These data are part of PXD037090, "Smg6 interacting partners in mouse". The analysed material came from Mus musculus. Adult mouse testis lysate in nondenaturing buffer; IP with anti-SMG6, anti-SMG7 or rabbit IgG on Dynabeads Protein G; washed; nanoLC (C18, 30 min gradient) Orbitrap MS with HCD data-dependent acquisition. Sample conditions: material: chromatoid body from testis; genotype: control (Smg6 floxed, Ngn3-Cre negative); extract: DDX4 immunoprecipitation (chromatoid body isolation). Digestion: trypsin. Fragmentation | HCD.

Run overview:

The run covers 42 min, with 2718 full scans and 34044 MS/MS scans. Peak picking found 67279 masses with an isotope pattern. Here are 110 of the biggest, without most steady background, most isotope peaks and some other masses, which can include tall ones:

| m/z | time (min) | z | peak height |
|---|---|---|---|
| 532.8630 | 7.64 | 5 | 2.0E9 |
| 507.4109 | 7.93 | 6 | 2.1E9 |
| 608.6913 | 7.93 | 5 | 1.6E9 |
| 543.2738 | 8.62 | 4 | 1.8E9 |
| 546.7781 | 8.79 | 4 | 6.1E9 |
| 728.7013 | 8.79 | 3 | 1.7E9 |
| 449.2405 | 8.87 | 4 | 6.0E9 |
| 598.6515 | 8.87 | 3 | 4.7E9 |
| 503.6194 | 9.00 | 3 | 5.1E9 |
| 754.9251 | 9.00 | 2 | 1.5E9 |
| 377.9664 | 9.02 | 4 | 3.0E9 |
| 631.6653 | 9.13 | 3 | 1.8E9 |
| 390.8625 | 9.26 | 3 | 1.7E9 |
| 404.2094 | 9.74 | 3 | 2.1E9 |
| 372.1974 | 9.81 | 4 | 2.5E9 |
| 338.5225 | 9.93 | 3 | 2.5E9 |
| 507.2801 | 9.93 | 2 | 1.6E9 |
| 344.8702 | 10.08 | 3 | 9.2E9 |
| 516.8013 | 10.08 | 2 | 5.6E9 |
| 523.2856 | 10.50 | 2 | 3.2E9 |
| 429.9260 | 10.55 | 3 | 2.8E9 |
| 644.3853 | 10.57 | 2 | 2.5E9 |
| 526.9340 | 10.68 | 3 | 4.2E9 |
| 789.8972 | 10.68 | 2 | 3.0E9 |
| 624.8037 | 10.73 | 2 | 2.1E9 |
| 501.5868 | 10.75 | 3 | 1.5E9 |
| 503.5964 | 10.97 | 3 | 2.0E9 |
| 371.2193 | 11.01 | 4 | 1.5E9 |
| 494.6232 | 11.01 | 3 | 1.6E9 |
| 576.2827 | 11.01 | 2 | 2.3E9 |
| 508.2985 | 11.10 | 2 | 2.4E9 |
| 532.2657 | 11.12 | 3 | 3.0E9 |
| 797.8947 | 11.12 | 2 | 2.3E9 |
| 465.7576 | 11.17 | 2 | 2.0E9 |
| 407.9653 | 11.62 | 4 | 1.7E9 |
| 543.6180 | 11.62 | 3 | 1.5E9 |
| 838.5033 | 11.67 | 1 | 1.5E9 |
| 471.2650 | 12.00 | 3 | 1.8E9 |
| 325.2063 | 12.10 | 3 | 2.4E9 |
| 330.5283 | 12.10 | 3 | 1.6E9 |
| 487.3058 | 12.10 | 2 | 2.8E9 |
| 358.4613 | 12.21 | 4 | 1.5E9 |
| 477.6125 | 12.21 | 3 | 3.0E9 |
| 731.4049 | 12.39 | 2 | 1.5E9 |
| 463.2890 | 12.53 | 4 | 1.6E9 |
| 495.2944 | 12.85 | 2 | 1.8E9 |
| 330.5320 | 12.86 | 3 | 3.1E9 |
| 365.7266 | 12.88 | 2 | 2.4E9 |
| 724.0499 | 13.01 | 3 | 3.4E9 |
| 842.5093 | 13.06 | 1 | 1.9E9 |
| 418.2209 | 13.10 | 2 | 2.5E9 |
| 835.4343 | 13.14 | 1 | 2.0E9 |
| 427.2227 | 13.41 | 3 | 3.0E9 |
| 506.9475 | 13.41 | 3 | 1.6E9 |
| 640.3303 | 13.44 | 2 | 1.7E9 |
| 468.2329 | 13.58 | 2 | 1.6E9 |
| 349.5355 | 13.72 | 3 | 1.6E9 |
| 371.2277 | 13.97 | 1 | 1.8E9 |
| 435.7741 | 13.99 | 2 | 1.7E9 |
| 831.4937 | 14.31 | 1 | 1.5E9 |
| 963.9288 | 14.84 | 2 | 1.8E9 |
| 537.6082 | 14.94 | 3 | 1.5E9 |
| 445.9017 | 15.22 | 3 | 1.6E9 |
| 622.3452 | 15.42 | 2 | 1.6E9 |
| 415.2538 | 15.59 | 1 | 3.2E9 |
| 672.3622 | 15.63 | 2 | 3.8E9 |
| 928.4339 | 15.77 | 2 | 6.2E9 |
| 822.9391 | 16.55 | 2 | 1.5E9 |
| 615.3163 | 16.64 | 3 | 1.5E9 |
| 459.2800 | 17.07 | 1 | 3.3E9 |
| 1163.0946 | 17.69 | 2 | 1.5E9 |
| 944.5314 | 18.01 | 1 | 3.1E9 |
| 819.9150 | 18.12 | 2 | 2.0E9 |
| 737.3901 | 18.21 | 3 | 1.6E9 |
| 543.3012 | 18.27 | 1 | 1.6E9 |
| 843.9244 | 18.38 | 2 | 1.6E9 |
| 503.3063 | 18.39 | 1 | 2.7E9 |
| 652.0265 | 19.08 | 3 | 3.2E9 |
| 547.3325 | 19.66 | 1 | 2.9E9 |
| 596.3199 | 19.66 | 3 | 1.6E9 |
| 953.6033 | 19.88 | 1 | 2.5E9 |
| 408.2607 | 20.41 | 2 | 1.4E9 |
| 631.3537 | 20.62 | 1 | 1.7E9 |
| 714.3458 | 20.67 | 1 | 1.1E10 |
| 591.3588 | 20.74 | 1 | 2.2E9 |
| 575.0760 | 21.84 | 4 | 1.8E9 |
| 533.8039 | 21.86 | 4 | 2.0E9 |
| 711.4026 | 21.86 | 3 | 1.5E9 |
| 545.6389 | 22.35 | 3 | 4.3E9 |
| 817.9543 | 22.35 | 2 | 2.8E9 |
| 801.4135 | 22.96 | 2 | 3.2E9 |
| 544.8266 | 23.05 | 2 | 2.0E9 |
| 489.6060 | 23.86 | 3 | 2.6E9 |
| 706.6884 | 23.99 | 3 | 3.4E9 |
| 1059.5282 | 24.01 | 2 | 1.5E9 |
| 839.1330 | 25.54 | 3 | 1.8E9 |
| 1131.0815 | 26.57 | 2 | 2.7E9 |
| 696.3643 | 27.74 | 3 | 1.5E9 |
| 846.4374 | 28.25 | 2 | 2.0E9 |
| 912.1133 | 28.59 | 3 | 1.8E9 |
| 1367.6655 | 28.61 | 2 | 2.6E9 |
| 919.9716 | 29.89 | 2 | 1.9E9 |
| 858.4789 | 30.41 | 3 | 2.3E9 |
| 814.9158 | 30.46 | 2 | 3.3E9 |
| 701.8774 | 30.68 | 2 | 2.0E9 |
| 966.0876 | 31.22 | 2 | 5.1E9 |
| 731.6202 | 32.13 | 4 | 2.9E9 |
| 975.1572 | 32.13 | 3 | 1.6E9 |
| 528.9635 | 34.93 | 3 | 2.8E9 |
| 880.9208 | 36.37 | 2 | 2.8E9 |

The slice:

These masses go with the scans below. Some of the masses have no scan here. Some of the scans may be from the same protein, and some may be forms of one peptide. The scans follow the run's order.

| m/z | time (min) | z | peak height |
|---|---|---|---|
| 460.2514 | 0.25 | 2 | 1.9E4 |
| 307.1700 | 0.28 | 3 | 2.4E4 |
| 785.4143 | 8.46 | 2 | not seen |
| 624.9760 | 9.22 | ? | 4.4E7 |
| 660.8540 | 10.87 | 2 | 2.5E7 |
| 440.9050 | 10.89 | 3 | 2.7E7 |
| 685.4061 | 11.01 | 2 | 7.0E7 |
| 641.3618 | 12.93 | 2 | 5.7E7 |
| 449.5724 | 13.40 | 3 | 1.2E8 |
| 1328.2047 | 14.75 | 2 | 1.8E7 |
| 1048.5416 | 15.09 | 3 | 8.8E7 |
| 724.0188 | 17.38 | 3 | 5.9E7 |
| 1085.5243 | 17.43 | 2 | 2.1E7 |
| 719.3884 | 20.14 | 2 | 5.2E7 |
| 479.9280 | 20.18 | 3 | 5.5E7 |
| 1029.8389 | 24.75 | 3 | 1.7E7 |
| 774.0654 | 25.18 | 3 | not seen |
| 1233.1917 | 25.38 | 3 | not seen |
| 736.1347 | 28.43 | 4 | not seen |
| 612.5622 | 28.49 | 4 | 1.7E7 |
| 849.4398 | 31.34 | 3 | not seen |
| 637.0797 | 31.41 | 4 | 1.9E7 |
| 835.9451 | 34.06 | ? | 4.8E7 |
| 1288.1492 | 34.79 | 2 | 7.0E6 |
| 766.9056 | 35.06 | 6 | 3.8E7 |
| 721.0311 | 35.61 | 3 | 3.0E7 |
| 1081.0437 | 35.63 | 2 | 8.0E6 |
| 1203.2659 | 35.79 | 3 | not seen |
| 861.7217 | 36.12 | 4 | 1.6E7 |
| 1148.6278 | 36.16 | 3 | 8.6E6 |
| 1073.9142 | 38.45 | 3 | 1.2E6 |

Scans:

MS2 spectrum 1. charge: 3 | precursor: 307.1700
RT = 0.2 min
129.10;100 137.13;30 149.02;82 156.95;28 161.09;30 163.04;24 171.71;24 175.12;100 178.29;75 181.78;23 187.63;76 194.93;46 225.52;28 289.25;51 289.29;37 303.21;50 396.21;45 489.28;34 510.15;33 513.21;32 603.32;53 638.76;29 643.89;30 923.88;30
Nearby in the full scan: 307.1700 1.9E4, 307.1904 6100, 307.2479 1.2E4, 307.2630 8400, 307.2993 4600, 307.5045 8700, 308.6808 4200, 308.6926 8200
ID: KTSNDAKR - confident
What each peak is: 175.12 y1, 187.63 y3^2+, 303.21 y2, 396.21 y7^2+, 489.28 y4, 603.32 y5

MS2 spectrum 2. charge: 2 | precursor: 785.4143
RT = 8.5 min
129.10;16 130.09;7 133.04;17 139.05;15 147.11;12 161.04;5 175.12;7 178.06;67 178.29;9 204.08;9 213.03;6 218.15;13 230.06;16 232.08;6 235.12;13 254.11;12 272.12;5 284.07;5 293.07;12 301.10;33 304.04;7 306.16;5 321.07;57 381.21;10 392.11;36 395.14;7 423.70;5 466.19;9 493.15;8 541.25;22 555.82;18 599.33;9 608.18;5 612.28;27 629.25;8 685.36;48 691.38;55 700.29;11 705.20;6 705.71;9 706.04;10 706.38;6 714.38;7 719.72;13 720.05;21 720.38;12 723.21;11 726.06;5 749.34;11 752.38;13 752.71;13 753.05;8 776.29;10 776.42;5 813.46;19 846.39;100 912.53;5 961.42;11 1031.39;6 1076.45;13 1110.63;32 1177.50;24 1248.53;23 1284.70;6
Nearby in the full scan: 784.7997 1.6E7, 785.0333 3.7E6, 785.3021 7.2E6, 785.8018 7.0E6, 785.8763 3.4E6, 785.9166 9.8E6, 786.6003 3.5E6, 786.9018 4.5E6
ID: TSPSSPTVKPSPQTR - confident
What each peak is: 175.12 y1, 555.82 y10^2+, 599.33 y11^2+, 685.36 y6, 691.38 y13^2+, 776.42 prec-H2O^2+, 813.46 y7, 912.53 y8, 1110.63 y10, 1284.70 y12

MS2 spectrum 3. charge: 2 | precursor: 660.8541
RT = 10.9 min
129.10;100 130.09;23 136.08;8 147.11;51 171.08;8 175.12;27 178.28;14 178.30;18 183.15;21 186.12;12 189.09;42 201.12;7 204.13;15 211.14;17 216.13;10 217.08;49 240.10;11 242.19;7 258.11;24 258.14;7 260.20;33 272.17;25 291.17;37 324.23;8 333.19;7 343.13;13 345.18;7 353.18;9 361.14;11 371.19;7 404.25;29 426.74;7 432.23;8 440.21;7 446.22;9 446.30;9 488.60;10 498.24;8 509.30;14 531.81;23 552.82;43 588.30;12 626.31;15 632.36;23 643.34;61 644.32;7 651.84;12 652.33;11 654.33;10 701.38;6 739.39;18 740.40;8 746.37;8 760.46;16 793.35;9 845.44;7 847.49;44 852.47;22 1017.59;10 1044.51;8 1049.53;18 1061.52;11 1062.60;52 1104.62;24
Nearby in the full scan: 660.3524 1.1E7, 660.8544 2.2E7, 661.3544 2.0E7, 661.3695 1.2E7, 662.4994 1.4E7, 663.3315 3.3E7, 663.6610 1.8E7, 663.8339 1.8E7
ID: SESGLSKGESVLK - confident
What each peak is: 129.10 y1-H2O, 130.09 y1-NH3, 147.11 y1, 189.09 a2, 217.08 b2, 242.19 y2-H2O, 258.14 internal SGL, 260.20 y2, 343.13 b4-H2O, 345.18 b7^2+, 361.14 b4, 446.30 y4, 509.30 y10^2+, 552.82 y11^2+, 632.36 y6, 651.84 prec-H2O^2+, 746.37 b8, 760.46 y7, 847.49 y8, 1017.59 y10, 1061.52 b11, 1104.62 y11

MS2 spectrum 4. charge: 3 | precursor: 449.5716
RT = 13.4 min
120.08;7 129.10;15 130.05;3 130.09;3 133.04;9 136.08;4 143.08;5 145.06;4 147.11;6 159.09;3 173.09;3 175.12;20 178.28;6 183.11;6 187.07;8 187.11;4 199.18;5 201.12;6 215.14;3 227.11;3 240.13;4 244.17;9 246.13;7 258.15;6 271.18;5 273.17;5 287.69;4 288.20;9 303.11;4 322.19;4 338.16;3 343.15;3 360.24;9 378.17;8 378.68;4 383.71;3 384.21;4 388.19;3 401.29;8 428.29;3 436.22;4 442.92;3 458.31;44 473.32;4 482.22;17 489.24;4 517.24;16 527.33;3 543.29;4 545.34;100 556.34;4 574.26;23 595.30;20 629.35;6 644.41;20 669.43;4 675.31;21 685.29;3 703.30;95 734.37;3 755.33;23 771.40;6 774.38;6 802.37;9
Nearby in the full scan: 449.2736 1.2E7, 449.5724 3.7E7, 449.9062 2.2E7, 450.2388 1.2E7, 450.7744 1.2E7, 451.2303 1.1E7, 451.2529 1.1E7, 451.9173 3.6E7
ID: SRSGEGEVSGLLR - confident
What each peak is: 145.06 internal SG, 175.12 y1, 187.07 internal GE, 187.11 internal VS, 227.11 b2-NH3, 240.13 internal SGL-H2O, 258.15 internal SGL, 271.18 y2-NH3, 273.17 y5^2+, 288.20 y2, 343.15 b7-H2O^2+, 388.19 b4, 401.29 y3, 458.31 y4, 489.24 a5, 517.24 b5, 527.33 y5-H2O, 545.34 y5, 574.26 b6, 644.41 y6, 675.31 a7, 685.29 b7-H2O, 703.30 b7, 774.38 a8, 802.37 b8

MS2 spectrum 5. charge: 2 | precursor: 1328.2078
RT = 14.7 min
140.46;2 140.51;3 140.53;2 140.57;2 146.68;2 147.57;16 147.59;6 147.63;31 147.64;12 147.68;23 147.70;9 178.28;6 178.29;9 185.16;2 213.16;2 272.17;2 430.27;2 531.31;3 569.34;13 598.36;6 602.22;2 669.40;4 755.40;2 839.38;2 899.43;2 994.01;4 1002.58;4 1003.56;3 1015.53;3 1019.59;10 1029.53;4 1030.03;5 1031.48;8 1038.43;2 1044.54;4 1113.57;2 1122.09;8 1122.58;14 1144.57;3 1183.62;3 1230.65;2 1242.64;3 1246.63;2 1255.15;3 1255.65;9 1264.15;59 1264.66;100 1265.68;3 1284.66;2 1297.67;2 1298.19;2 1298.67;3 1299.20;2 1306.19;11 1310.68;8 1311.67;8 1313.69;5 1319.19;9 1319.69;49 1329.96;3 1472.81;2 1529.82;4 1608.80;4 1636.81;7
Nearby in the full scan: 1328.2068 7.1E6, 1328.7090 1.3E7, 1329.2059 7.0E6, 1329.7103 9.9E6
ID: IVAERPGTNSTGPGPMAPPRAPGPLSK - probable
What each peak is: 185.16 a2, 213.16 b2, 569.34 b5, 598.36 y6, 669.40 y7, 994.01 b20^2+, 1002.58 y10-NH3, 1019.59 y10, 1029.53 b21^2+, 1030.03 b21^2+ iso1, 1113.57 y23-NH3^2+, 1122.09 y23^2+, 1122.58 y23^2+ iso1, 1183.62 b12, 1246.63 b26-NH3^2+, 1255.15 b26^2+, 1319.19 prec-H2O^2+, 1319.69 prec-NH3^2+, 1472.81 y15, 1529.82 y16, 1636.81 b17

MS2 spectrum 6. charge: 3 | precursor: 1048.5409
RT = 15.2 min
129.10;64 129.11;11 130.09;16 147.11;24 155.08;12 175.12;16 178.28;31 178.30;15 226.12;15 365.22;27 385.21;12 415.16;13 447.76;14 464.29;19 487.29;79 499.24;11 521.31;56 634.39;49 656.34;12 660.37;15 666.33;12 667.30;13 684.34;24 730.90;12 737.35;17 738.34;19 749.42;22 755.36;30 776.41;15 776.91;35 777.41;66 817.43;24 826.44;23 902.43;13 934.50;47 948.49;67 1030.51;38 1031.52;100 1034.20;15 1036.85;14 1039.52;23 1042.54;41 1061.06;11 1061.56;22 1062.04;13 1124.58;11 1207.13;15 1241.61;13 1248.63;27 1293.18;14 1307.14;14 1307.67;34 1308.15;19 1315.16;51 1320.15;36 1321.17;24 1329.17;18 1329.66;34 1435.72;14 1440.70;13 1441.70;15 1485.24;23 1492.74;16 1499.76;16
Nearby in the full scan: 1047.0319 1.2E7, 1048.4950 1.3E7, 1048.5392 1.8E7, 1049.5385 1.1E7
ID: GRKPGAGRNPGTAVSASSPFPQGSFSGTPGSVK - possible
What each peak is: 129.10 y1-H2O, 130.09 y1-NH3, 147.11 y1, 226.12 internal PGA, 447.76 b9^2+, 487.29 y5, 660.37 b14^2+, 730.90 b16-NH3^2+, 817.43 b18-H2O^2+, 826.44 b18^2+, 948.49 b20^2+, 1039.52 y22-H2O^2+, 1042.54 prec-H2O^3+, 1061.06 b22^2+, 1061.56 b22^2+ iso1, 1124.58 b24-NH3^2+, 1241.61 b26-NH3^2+, 1248.63 y13, 1320.15 b28-H2O^2+, 1329.17 b28^2+, 1329.66 b28^2+ iso1, 1440.70 b31-H2O^2+, 1492.74 y15

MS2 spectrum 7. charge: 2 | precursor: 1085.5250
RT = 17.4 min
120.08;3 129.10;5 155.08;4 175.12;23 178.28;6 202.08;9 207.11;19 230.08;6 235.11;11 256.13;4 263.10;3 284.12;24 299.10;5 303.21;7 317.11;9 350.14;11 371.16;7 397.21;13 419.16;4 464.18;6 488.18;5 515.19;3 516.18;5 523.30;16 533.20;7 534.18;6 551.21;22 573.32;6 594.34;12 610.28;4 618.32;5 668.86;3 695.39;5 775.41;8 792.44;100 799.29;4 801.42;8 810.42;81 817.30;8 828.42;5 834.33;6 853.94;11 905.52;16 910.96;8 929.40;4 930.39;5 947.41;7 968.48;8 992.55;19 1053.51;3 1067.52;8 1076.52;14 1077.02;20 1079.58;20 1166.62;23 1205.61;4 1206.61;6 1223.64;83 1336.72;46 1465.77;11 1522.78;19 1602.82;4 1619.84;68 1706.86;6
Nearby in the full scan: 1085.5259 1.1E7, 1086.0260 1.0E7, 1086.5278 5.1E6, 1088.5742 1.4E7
ID: SFDNSPGELGSSSLPTAGYKR - confident
What each peak is: 120.08 immonium F, 155.08 internal PG, 175.12 y1, 202.08 internal NS, 207.11 a2, 230.08 internal DN, 235.11 b2, 263.10 internal FD, 284.12 internal PGE, 299.10 internal DNS-H2O, 303.21 y2, 317.11 internal DNS, 350.14 b3, 371.16 internal SPGE, 397.21 internal PGEL, 464.18 b4, 523.30 y4, 533.20 b5-H2O, 534.18 b5-NH3, 551.21 b5, 594.34 y5, 618.32 internal PTAGYK, 668.86 y13^2+, 695.39 y6, 775.41 y7-NH3, 792.44 y7, 801.42 y16-H2O^2+, 810.42 y16^2+, 817.30 b8-NH3, 834.33 b8, 853.94 y17^2+, 905.52 y8, 910.96 y18^2+, 929.40 b9-H2O, 930.39 b9-NH3, 947.41 b9, 968.48 y19^2+, 992.55 y9, 1076.52 prec-H2O^2+, 1077.02 prec-NH3^2+, 1079.58 y10, 1166.62 y11, 1206.61 y12-NH3, 1223.64 y12, 1336.72 y13, 1465.77 y14, 1522.78 y15, 1602.82 y16-NH3, 1619.84 y16, 1706.86 y17

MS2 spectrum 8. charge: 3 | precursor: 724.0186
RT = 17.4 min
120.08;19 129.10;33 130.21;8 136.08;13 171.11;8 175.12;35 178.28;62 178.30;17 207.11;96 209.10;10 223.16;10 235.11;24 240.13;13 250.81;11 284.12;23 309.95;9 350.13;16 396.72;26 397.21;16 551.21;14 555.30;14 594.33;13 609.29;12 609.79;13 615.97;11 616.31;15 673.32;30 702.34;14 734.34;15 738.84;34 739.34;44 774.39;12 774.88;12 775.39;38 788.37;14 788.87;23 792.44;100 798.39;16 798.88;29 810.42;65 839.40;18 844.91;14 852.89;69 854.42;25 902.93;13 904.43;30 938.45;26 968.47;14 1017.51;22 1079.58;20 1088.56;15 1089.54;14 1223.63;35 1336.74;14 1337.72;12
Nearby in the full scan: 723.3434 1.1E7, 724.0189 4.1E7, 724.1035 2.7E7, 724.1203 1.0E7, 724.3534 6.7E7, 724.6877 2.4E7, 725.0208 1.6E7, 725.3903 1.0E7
The same neutral mass as scan 7, at another charge and at about the same time. Recurring here: scan 7's y1, y5, y7, y10, y12, y13, y16^2+ and y19^2+.
ID: SFDNSPGELGSSSLPTAGYKR - probable
What each peak is: 120.08 immonium F, 136.08 immonium Y, 175.12 y1, 207.11 a2, 235.11 b2, 284.12 internal PGE, 350.13 b3, 396.72 y7^2+, 551.21 b5, 594.33 y5, 792.44 y7, 810.42 y16^2+, 968.47 y19^2+, 1079.58 y10, 1223.63 y12, 1336.74 y13

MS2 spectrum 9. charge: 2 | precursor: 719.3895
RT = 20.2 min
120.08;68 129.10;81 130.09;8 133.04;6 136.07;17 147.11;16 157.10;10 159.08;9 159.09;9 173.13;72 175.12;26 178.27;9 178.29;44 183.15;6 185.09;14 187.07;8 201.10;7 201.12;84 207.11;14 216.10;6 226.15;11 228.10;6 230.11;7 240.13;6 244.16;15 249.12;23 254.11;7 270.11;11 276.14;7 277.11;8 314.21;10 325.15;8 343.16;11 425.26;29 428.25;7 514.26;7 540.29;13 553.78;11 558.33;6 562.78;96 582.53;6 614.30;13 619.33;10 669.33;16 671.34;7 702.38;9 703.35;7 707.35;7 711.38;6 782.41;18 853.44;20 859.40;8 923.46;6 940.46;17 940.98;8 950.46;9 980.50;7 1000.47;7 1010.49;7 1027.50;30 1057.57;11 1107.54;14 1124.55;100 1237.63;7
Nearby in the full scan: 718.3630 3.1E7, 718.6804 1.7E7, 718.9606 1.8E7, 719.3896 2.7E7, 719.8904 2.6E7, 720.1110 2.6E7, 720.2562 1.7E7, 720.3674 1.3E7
ID: SLLPSSALEDHLR - confident
What each peak is: 157.10 internal PS-CO, 159.08 internal SA, 173.13 a2, 175.12 y1, 185.09 internal PS, 201.12 b2, 314.21 b3, 343.16 internal PSSA, 425.26 y3, 514.26 y9^2+, 540.29 y4, 553.78 y10-H2O^2+, 562.78 y10^2+, 619.33 y11^2+, 669.33 y5, 782.41 y6, 853.44 y7, 923.46 y8-NH3, 940.46 y8, 1010.49 y9-NH3, 1027.50 y9, 1107.54 y10-NH3, 1124.55 y10, 1237.63 y11

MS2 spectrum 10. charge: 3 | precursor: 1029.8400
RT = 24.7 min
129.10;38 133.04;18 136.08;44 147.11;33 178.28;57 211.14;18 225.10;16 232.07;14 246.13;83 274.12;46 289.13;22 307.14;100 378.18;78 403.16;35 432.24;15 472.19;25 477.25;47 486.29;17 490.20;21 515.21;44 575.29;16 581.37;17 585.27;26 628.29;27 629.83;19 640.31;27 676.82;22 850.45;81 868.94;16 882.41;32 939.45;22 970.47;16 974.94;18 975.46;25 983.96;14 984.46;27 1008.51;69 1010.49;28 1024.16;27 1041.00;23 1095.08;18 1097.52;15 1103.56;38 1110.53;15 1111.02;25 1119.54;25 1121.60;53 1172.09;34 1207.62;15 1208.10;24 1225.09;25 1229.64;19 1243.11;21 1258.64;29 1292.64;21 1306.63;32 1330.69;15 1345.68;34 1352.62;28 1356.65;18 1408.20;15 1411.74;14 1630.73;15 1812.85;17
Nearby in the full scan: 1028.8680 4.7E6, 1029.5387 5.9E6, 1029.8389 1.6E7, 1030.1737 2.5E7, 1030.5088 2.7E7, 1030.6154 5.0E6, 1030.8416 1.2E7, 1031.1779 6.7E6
ID: C(cam)IESLAAHGANIDYNISHLGTPLYVAC(cam)K - confident
What each peak is: 129.10 y1-H2O, 133.04 a1, 136.08 immonium Y, 147.11 y1, 211.14 internal PL, 225.10 internal SH, 232.07 internal AC(cam), 246.13 a2, 274.12 b2, 289.13 y2-H2O, 307.14 y2, 378.18 y3, 403.16 b3, 472.19 b4-H2O, 477.25 y4, 490.20 b4, 585.27 b5-H2O, 629.83 y11^2+, 640.31 y5, 676.82 b13^2+, 850.45 y7, 882.41 b8, 939.45 b9, 974.94 b18-H2O^2+, 975.46 b18-NH3^2+, 983.96 b18^2+, 984.46 b18^2+ iso1, 1008.51 y9, 1010.49 b10, 1024.16 prec-NH3^3+, 1103.56 y20^2+, 1110.53 b21-H2O^2+, 1111.02 b21-NH3^2+, 1119.54 b21^2+, 1121.60 y10, 1172.09 y21^2+, 1207.62 y22^2+, 1243.11 y23^2+, 1258.64 y11, 1345.68 y12, 1352.62 b13, 1812.85 b17-NH3

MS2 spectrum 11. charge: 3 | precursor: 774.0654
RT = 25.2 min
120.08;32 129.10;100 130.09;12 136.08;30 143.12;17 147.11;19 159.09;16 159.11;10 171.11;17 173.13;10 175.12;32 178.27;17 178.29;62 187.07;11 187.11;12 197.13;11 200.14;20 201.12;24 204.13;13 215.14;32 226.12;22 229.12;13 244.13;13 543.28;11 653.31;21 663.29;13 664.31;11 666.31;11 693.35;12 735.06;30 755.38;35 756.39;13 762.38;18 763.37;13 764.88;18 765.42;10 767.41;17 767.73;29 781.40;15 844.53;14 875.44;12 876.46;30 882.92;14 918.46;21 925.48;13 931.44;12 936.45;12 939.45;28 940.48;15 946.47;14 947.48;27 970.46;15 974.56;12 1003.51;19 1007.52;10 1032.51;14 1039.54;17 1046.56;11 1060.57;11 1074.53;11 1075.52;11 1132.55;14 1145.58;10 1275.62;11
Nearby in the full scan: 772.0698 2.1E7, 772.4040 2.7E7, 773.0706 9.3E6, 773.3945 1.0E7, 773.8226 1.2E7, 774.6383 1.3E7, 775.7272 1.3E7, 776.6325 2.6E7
ID: EIAKLDDFLELNHKYWER isolated at M+1 - confident
What each peak is: 120.08 immonium F, 136.08 immonium Y, 159.09 immonium W, 175.12 y1, 215.14 a2, 653.31 y4, 767.73 prec-H2O^3+, 781.40 y5, 882.92 y13^2+, 918.46 y6, 939.45 y14^2+, 1003.51 y15^2+, 1032.51 y7, 1145.58 y8

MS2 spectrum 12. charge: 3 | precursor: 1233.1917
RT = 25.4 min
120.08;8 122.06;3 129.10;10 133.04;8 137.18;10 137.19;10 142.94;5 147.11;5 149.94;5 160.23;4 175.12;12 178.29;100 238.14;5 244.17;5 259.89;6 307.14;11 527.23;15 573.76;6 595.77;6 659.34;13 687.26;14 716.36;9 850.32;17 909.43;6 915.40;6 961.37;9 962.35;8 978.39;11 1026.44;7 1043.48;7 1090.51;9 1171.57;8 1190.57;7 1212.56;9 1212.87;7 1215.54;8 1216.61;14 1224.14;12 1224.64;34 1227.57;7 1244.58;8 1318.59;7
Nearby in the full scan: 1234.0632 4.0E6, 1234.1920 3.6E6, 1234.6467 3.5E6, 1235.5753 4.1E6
ID: QAFHVTC(cam)AQFAGLLC(cam)EEEGNGADNVQYC(cam)GYC(cam)K isolated at M+1 - likely; or QAFHVTC(cam)AQFAGLLC(cam)EEEGN(deam)GADNVQYC(cam)GYC(cam)K - unlikely
What each peak is, taking the likeliest candidate: 120.08 immonium F, 129.10 y1-H2O, 133.04 immonium C(cam), 147.11 y1, 307.14 y2, 527.23 y4, 595.77 b10^2+, 687.26 y5, 716.36 b13^2+, 850.32 y6, 915.40 b8, 961.37 y7-NH3, 978.39 y7, 1026.44 b9-NH3, 1043.48 b9, 1318.59 b12

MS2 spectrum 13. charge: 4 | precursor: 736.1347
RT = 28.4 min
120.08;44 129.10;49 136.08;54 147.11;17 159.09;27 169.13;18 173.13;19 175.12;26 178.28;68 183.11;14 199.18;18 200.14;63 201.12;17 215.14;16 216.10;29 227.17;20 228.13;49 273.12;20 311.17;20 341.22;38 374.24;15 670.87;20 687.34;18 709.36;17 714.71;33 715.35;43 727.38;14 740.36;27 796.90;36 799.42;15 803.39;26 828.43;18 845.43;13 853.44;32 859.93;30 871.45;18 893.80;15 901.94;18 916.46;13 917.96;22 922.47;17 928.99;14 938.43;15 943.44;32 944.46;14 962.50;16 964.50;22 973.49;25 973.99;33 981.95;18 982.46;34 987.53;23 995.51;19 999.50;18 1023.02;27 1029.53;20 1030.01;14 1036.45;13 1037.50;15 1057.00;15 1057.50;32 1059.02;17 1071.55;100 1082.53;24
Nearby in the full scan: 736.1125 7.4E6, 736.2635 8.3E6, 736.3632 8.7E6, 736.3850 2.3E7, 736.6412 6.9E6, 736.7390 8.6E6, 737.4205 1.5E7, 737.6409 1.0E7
ID: NLISQGWPVNIITADHVSPLHEAC(cam)LR isolated at M+1 - probable
What each peak is: 159.09 immonium W, 175.12 y1, 200.14 a2, 228.13 b2, 273.12 internal SQG, 311.17 internal PVN, 341.22 b3, 714.71 y19^3+, 799.42 b7, 803.39 y14^2+, 859.93 y15^2+, 871.45 b16-H2O^2+, 964.50 b18-H2O^2+, 973.49 y17^2+, 973.99 y17^2+ iso1, 995.51 b9, 1023.02 y18^2+, 1071.55 y19^2+, 1082.53 y9

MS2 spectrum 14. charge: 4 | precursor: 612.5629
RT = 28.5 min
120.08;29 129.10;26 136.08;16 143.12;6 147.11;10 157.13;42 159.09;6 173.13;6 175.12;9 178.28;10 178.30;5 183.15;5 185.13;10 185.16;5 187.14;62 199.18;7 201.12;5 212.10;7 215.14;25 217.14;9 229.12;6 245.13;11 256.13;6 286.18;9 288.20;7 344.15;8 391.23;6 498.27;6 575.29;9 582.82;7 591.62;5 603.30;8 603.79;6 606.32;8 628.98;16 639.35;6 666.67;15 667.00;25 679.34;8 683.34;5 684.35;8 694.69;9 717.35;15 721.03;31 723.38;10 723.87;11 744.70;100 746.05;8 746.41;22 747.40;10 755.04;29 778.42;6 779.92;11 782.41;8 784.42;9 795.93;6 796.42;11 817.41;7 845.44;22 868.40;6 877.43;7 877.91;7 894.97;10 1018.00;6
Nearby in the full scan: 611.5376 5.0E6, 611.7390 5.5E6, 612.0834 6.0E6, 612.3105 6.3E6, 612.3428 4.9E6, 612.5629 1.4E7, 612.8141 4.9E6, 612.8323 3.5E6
ID: AILDDMVMLGKESGLHSFEQVK - probable
What each peak is: 120.08 immonium F, 129.10 y1-H2O, 147.11 y1, 157.13 a2, 185.13 b2, 344.15 internal LDD, 717.35 y19^3+, 723.38 y13^2+, 723.87 y13^2+ iso1, 755.04 y20^3+, 779.92 y14^2+, 845.44 y15^2+, 894.97 y16^2+, 1018.00 y18^2+

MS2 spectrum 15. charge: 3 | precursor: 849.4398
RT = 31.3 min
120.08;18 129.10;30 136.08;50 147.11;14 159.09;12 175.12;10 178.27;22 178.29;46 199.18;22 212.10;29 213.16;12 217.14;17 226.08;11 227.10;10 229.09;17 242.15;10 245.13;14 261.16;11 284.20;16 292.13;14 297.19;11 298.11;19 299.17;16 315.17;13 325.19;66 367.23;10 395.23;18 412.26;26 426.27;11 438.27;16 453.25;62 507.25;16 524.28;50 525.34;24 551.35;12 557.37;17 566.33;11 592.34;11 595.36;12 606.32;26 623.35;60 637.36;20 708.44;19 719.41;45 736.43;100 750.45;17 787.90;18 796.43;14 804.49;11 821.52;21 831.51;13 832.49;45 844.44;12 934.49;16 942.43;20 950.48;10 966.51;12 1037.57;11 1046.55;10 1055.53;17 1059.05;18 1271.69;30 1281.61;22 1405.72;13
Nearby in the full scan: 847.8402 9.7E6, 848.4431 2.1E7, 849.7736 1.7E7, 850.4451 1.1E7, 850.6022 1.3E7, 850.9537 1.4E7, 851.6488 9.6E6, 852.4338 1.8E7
ID: IFQNLDGALDEVVLKFEM(ox)GHVR - unlikely; or NNSIWDELFFNKIQASLGGHVR isolated at M+1 - unlikely
What each peak is, taking the likeliest candidate: 120.08 immonium F, 175.12 y1, 261.16 b2, 787.90 y13^2+, 844.44 y14^2+, 966.51 b17^2+

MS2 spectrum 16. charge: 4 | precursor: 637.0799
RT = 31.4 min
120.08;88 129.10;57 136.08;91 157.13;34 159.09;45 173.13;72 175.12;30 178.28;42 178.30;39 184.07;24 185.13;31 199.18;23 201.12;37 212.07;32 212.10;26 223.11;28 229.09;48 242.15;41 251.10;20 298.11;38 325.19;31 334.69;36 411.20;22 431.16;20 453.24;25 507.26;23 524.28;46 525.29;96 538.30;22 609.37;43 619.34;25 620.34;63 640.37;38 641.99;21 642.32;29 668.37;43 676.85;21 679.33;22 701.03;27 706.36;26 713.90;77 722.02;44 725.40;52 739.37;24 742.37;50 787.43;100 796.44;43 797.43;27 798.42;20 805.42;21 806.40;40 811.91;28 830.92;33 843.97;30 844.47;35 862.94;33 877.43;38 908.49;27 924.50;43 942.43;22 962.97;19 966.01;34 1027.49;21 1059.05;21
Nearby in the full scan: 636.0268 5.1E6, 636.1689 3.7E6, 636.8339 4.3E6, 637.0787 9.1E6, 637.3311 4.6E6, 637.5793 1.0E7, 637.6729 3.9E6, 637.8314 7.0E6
ID: NNSIWDELFFNKIQASLGGHVR - confident
What each peak is: 120.08 immonium F, 159.09 immonium W, 175.12 y1, 212.07 b2-NH3, 229.09 b2, 298.11 b3-H2O, 411.20 b4-H2O, 431.16 internal WDE, 525.29 y5, 640.37 y12^2+, 706.36 y18^3+, 713.90 y13^2+, 725.40 y7, 787.43 y14^2+, 796.44 y8, 843.97 y15^2+, 844.47 y15^2+ iso1, 908.49 y16^2+, 924.50 y9, 966.01 y17^2+, 1059.05 y18^2+

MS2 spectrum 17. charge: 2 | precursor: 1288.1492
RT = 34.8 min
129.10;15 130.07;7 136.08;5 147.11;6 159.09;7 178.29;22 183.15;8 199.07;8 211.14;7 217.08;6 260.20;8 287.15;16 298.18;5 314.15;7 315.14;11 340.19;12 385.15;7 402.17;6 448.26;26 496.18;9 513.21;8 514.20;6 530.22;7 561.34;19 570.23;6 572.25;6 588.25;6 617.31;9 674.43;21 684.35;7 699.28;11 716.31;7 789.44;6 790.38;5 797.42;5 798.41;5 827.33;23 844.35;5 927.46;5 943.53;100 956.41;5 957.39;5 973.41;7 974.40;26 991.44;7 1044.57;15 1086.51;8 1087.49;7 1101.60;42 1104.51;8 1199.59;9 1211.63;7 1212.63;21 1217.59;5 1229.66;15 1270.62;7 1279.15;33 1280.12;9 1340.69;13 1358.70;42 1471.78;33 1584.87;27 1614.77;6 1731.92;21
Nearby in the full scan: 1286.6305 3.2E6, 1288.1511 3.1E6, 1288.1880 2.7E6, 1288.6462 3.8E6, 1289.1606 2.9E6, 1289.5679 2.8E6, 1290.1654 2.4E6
ID: QWSEGQQFLLEQGTPGDILGMLK - confident
What each peak is: 129.10 y1-H2O, 147.11 y1, 159.09 immonium W, 199.07 internal SE-H2O, 217.08 internal SE, 260.20 y2, 287.15 a2, 314.15 internal GQQ, 315.14 b2, 385.15 b3-NH3, 402.17 b3, 448.26 y4, 513.21 b4-H2O, 514.20 b4-NH3, 561.34 y5, 570.23 b5-H2O, 588.25 b5, 674.43 y6, 699.28 b6-NH3, 716.31 b6, 827.33 b7-NH3, 844.35 b7, 943.53 y9, 973.41 b8-H2O, 974.40 b8-NH3, 991.44 b8, 1044.57 y10, 1086.51 b9-H2O, 1087.49 b9-NH3, 1101.60 y11, 1104.51 b9, 1199.59 b10-H2O, 1211.63 y12-H2O, 1212.63 y12-NH3, 1217.59 b10, 1229.66 y12, 1279.15 prec-H2O^2+, 1340.69 y13-H2O, 1358.70 y13, 1471.78 y14, 1584.87 y15, 1614.77 b14-H2O, 1731.92 y16

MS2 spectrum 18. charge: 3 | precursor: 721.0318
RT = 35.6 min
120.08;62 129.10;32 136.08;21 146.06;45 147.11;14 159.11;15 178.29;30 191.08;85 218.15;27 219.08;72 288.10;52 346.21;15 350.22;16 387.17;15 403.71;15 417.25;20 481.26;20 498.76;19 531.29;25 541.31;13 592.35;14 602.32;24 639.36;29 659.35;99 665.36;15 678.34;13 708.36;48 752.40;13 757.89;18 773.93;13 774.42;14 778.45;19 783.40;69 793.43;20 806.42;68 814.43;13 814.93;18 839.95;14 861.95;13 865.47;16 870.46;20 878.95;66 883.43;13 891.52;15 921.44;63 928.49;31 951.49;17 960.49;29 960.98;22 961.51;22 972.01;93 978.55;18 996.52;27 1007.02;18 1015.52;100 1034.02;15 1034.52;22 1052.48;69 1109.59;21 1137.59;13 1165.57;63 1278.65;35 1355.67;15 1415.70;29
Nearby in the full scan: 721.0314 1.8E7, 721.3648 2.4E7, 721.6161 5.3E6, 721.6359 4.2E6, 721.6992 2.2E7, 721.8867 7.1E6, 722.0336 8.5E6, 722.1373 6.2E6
ID: MSSVELVHLLMDFGANAQAK - confident
What each peak is: 120.08 immonium F, 129.10 y1-H2O, 147.11 y1, 191.08 a2, 218.15 y2, 219.08 b2, 288.10 b3-H2O, 346.21 y3, 350.22 internal LVH, 387.17 b4-H2O, 403.71 y8^2+, 417.25 y4, 498.76 b9^2+, 531.29 y5, 602.32 y6, 659.35 y7, 678.34 b12^2+, 708.36 y13^2+, 757.89 y14^2+, 806.42 y8, 814.43 y15^2+, 814.93 y15^2+ iso1, 878.95 y16^2+, 883.43 b8, 921.44 y9, 928.49 y17^2+, 972.01 y18^2+, 996.52 b9, 1007.02 y19-NH3^2+, 1015.52 y19^2+, 1052.48 y10, 1109.59 b10, 1165.57 y11, 1278.65 y12, 1355.67 b12, 1415.70 y13

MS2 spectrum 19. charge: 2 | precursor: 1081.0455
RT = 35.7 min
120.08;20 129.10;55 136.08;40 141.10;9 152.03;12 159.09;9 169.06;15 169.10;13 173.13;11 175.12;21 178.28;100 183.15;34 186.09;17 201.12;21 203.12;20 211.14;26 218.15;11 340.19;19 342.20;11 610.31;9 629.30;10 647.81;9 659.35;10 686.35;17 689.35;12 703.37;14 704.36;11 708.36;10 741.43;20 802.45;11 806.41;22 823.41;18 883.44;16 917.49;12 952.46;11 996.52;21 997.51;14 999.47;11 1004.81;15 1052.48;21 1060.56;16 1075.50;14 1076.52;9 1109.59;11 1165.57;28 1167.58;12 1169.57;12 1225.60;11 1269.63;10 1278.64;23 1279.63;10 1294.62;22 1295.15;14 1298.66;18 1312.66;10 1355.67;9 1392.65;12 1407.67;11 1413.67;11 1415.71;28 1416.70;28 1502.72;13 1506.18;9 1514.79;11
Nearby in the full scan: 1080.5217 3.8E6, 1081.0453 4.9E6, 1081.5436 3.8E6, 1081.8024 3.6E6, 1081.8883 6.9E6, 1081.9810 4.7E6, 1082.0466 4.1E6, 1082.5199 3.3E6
The same neutral mass as scan 18, at another charge and at about the same time. Shared peaks include scan 18's y2, y7, y8, y10, y11, y12, y13 and y13^2+.
ID: MSSVELVHLLMDFGANAQAK - probable
What each peak is: 120.08 immonium F, 129.10 y1-H2O, 201.12 y2-NH3, 218.15 y2, 342.20 internal VEL, 629.30 b6-H2O, 659.35 y7, 708.36 y13^2+, 806.41 y8, 883.44 b8, 996.52 b9, 999.47 b19-NH3^2+, 1052.48 y10, 1109.59 b10, 1165.57 y11, 1278.64 y12, 1355.67 b12, 1415.71 y13, 1416.70 y13 iso1, 1502.72 b13, 1514.79 y14

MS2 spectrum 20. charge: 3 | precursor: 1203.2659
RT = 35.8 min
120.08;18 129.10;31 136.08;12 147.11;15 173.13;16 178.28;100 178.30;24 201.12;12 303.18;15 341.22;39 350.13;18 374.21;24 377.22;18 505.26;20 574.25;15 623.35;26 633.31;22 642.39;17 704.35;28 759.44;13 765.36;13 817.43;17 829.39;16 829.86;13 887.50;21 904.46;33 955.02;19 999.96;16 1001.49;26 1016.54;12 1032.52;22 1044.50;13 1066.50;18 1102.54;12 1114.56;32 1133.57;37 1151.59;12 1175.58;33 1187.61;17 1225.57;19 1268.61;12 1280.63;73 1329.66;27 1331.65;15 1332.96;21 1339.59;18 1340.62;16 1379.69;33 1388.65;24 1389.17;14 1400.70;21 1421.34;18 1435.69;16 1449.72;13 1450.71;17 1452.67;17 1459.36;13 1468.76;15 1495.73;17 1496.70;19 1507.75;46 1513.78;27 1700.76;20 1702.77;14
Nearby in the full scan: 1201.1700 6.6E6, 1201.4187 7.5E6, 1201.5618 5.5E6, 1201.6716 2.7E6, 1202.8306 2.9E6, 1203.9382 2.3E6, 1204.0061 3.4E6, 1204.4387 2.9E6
ID: ALTEEERATLSQALC(cam)QGELGAVFTQSLAQMAQR - confident
What each peak is: 120.08 immonium F, 303.18 y2, 341.22 internal LGAV, 374.21 y3, 505.26 y4, 633.31 y5, 704.35 y6, 817.43 y7, 904.46 y8, 1001.49 b9, 1032.52 y9, 1114.56 b10, 1133.57 y10, 1280.63 y11, 1329.66 b12, 1379.69 y12, 1400.70 b13, 1507.75 y14, 1513.78 b14

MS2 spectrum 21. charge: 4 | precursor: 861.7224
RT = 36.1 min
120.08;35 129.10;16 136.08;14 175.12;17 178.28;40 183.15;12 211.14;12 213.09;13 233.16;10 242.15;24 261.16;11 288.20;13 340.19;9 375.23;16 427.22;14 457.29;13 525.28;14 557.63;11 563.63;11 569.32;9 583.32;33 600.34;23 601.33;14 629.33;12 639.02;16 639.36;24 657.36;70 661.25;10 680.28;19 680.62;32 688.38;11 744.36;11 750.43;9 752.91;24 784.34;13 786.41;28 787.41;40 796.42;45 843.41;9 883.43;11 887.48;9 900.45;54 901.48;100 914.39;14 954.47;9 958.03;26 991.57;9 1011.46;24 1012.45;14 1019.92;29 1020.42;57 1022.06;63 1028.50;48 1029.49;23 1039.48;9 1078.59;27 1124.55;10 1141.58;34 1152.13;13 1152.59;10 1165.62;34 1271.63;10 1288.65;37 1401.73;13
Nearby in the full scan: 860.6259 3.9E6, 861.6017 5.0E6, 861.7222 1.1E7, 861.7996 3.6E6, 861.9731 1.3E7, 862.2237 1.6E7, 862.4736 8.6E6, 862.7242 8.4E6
ID: NADGKRPVDLVPLESPLIQIFLQNEGPQSLR - confident
What each peak is: 120.08 immonium F, 175.12 y1, 183.15 internal PL-CO, 211.14 internal PL, 233.16 internal IF-CO, 242.15 internal IQ, 261.16 internal IF, 288.20 y2, 340.19 internal PLE, 375.23 y3, 427.22 internal PLES, 563.63 b16^3+, 583.32 b11^2+, 600.34 y5, 601.33 b17^3+, 639.02 b18^3+, 639.36 y6-H2O, 657.36 y6, 688.38 b13^2+, 752.91 b14^2+, 786.41 y7, 787.41 b15-H2O^2+, 796.42 b15^2+, 883.43 y8-NH3, 900.45 y8, 901.48 b17^2+, 958.03 b18^2+, 1022.06 b19^2+, 1028.50 y9, 1078.59 b20^2+, 1124.55 y10-NH3, 1141.58 y10, 1152.13 b21^2+, 1165.62 b11, 1271.63 y11-NH3, 1288.65 y11, 1401.73 y12

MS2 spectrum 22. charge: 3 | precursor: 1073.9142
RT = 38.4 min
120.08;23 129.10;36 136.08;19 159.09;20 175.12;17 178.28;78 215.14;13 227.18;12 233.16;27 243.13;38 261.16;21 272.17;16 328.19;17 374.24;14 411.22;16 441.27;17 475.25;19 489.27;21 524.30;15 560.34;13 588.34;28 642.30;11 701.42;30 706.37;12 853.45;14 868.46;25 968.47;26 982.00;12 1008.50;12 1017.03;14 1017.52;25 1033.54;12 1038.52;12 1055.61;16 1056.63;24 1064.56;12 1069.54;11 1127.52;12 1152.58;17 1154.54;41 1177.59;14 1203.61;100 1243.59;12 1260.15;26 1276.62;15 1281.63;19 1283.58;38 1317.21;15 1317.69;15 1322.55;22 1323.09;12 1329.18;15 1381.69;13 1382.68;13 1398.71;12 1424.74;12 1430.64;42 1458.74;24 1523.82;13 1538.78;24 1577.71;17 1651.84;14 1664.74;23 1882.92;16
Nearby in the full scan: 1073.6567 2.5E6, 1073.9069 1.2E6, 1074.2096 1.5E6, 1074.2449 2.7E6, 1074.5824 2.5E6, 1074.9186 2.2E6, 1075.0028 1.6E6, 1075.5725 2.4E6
ID: FILDVLLPEAIIC(cam)AISAVEAVDYKTAEQK - probable
What each peak is: 120.08 immonium F, 129.10 y1-H2O, 136.08 immonium Y, 233.16 a2, 261.16 b2, 328.19 internal LDV, 374.24 b3, 411.22 internal LPEA, 441.27 internal ILDV, 475.25 y4, 489.27 b4, 524.30 internal PEAII, 560.34 a5, 588.34 b5, 701.42 b6, 853.45 y16-NH3^2+, 1152.58 y10, 1203.61 y22^2+, 1260.15 y23^2+, 1281.63 y11, 1538.78 y14, 1651.84 y15, 1882.92 y17

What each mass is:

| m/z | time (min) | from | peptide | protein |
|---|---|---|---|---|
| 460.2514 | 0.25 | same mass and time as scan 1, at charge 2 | KTSNDAKR | Pdia4 |
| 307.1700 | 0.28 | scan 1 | KTSNDAKR | Pdia4 |
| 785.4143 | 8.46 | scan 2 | TSPSSPTVKPSPQTR | Iqcn |
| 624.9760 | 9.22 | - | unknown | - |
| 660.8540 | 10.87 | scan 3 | SESGLSKGESVLK | Pwwp3a |
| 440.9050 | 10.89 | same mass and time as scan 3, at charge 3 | SESGLSKGESVLK | Pwwp3a |
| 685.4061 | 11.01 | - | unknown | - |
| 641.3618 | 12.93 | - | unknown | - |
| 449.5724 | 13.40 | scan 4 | SRSGEGEVSGLLR | Trim28 |
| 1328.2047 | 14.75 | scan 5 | IVAERPGTNSTGPGPMAPPRAPGPLSK | Trim28 |
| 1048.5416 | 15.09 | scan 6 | GRKPGAGRNPGTAVSASSPFPQGSFSGTPGSVK (uncertain) | Mllt10, if the peptide is right |
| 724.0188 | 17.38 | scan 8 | SFDNSPGELGSSSLPTAGYKR | Mllt10 |
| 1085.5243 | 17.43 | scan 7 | SFDNSPGELGSSSLPTAGYKR | Mllt10 |
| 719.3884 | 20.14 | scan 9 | SLLPSSALEDHLR | Pwwp3a |
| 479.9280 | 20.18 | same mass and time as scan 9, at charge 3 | SLLPSSALEDHLR | Pwwp3a |
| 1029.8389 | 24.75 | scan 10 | C(cam)IESLAAHGANIDYNISHLGTPLYVAC(cam)K | Asb9 |
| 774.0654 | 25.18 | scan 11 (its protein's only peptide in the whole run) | EIAKLDDFLELNHKYWER isolated at M+1 | Ublcp1 (rests on one peptide) |
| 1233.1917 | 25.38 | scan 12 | QAFHVTC(cam)AQFAGLLC(cam)EEEGNGADNVQYC(cam)GYC(cam)K isolated at M+1 (uncertain) | Mllt10 |
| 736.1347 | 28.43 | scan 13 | NLISQGWPVNIITADHVSPLHEAC(cam)LR isolated at M+1 | Asb9 |
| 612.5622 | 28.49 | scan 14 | AILDDMVMLGKESGLHSFEQVK | Acsl6 |
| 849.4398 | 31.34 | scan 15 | IFQNLDGALDEVVLKFEM(ox)GHVR (only a guess) | - |
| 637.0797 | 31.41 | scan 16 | NNSIWDELFFNKIQASLGGHVR | Acsl6 |
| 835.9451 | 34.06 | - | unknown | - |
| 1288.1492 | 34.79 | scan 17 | QWSEGQQFLLEQGTPGDILGMLK | Mllt10 |
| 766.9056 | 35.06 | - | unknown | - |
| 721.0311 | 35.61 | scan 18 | MSSVELVHLLMDFGANAQAK | Asb9 |
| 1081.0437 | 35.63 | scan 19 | MSSVELVHLLMDFGANAQAK | Asb9 |
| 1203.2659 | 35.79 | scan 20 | ALTEEERATLSQALC(cam)QGELGAVFTQSLAQMAQR | Iqcn |
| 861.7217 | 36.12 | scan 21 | NADGKRPVDLVPLESPLIQIFLQNEGPQSLR | Asb9 |
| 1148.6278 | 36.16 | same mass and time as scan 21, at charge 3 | NADGKRPVDLVPLESPLIQIFLQNEGPQSLR | Asb9 |
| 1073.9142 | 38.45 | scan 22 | FILDVLLPEAIIC(cam)AISAVEAVDYKTAEQK | Pwwp3a |

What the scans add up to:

- Scans 2 and 20: 2 peptides of IQ domain-containing protein N (Iqcn, A0A1D5RMD1). These scans cover residues 429-443 and 1035-1067 of its 1437 residues.
- Scans 3, 9 and 22: 3 peptides of PWWP domain-containing DNA repair factor 3A (Pwwp3a, Q6DID5). These scans cover residues 163-175, 226-238 and 626-654 of its 682 residues.
- Scans 4 and 5: 2 peptides of Transcription intermediary factor 1-beta (Trim28, Q62318). These scans cover residues 409-435 and 471-483 of its 834 residues.
- Scans 7, 8, 12 and 17: 3 peptides of Protein AF-10 (Mllt10, O54826). These scans cover residues 164-195, 432-452 and 725-747 of its 1068 residues. Scan 6 may belong here too.
- Scans 10, 13, 18, 19 and 21: 4 peptides of Ankyrin repeat and SOCS box protein 9 (Asb9, Q91ZT8). These scans cover residues 50-75, 145-172 and 205-255 of its 290 residues.
- Scans 14 and 16: 2 peptides of Long-chain-fatty-acid--CoA ligase 6 (Acsl6, Q91WC3). These scans cover residues 408-429 and 633-654 of its 697 residues.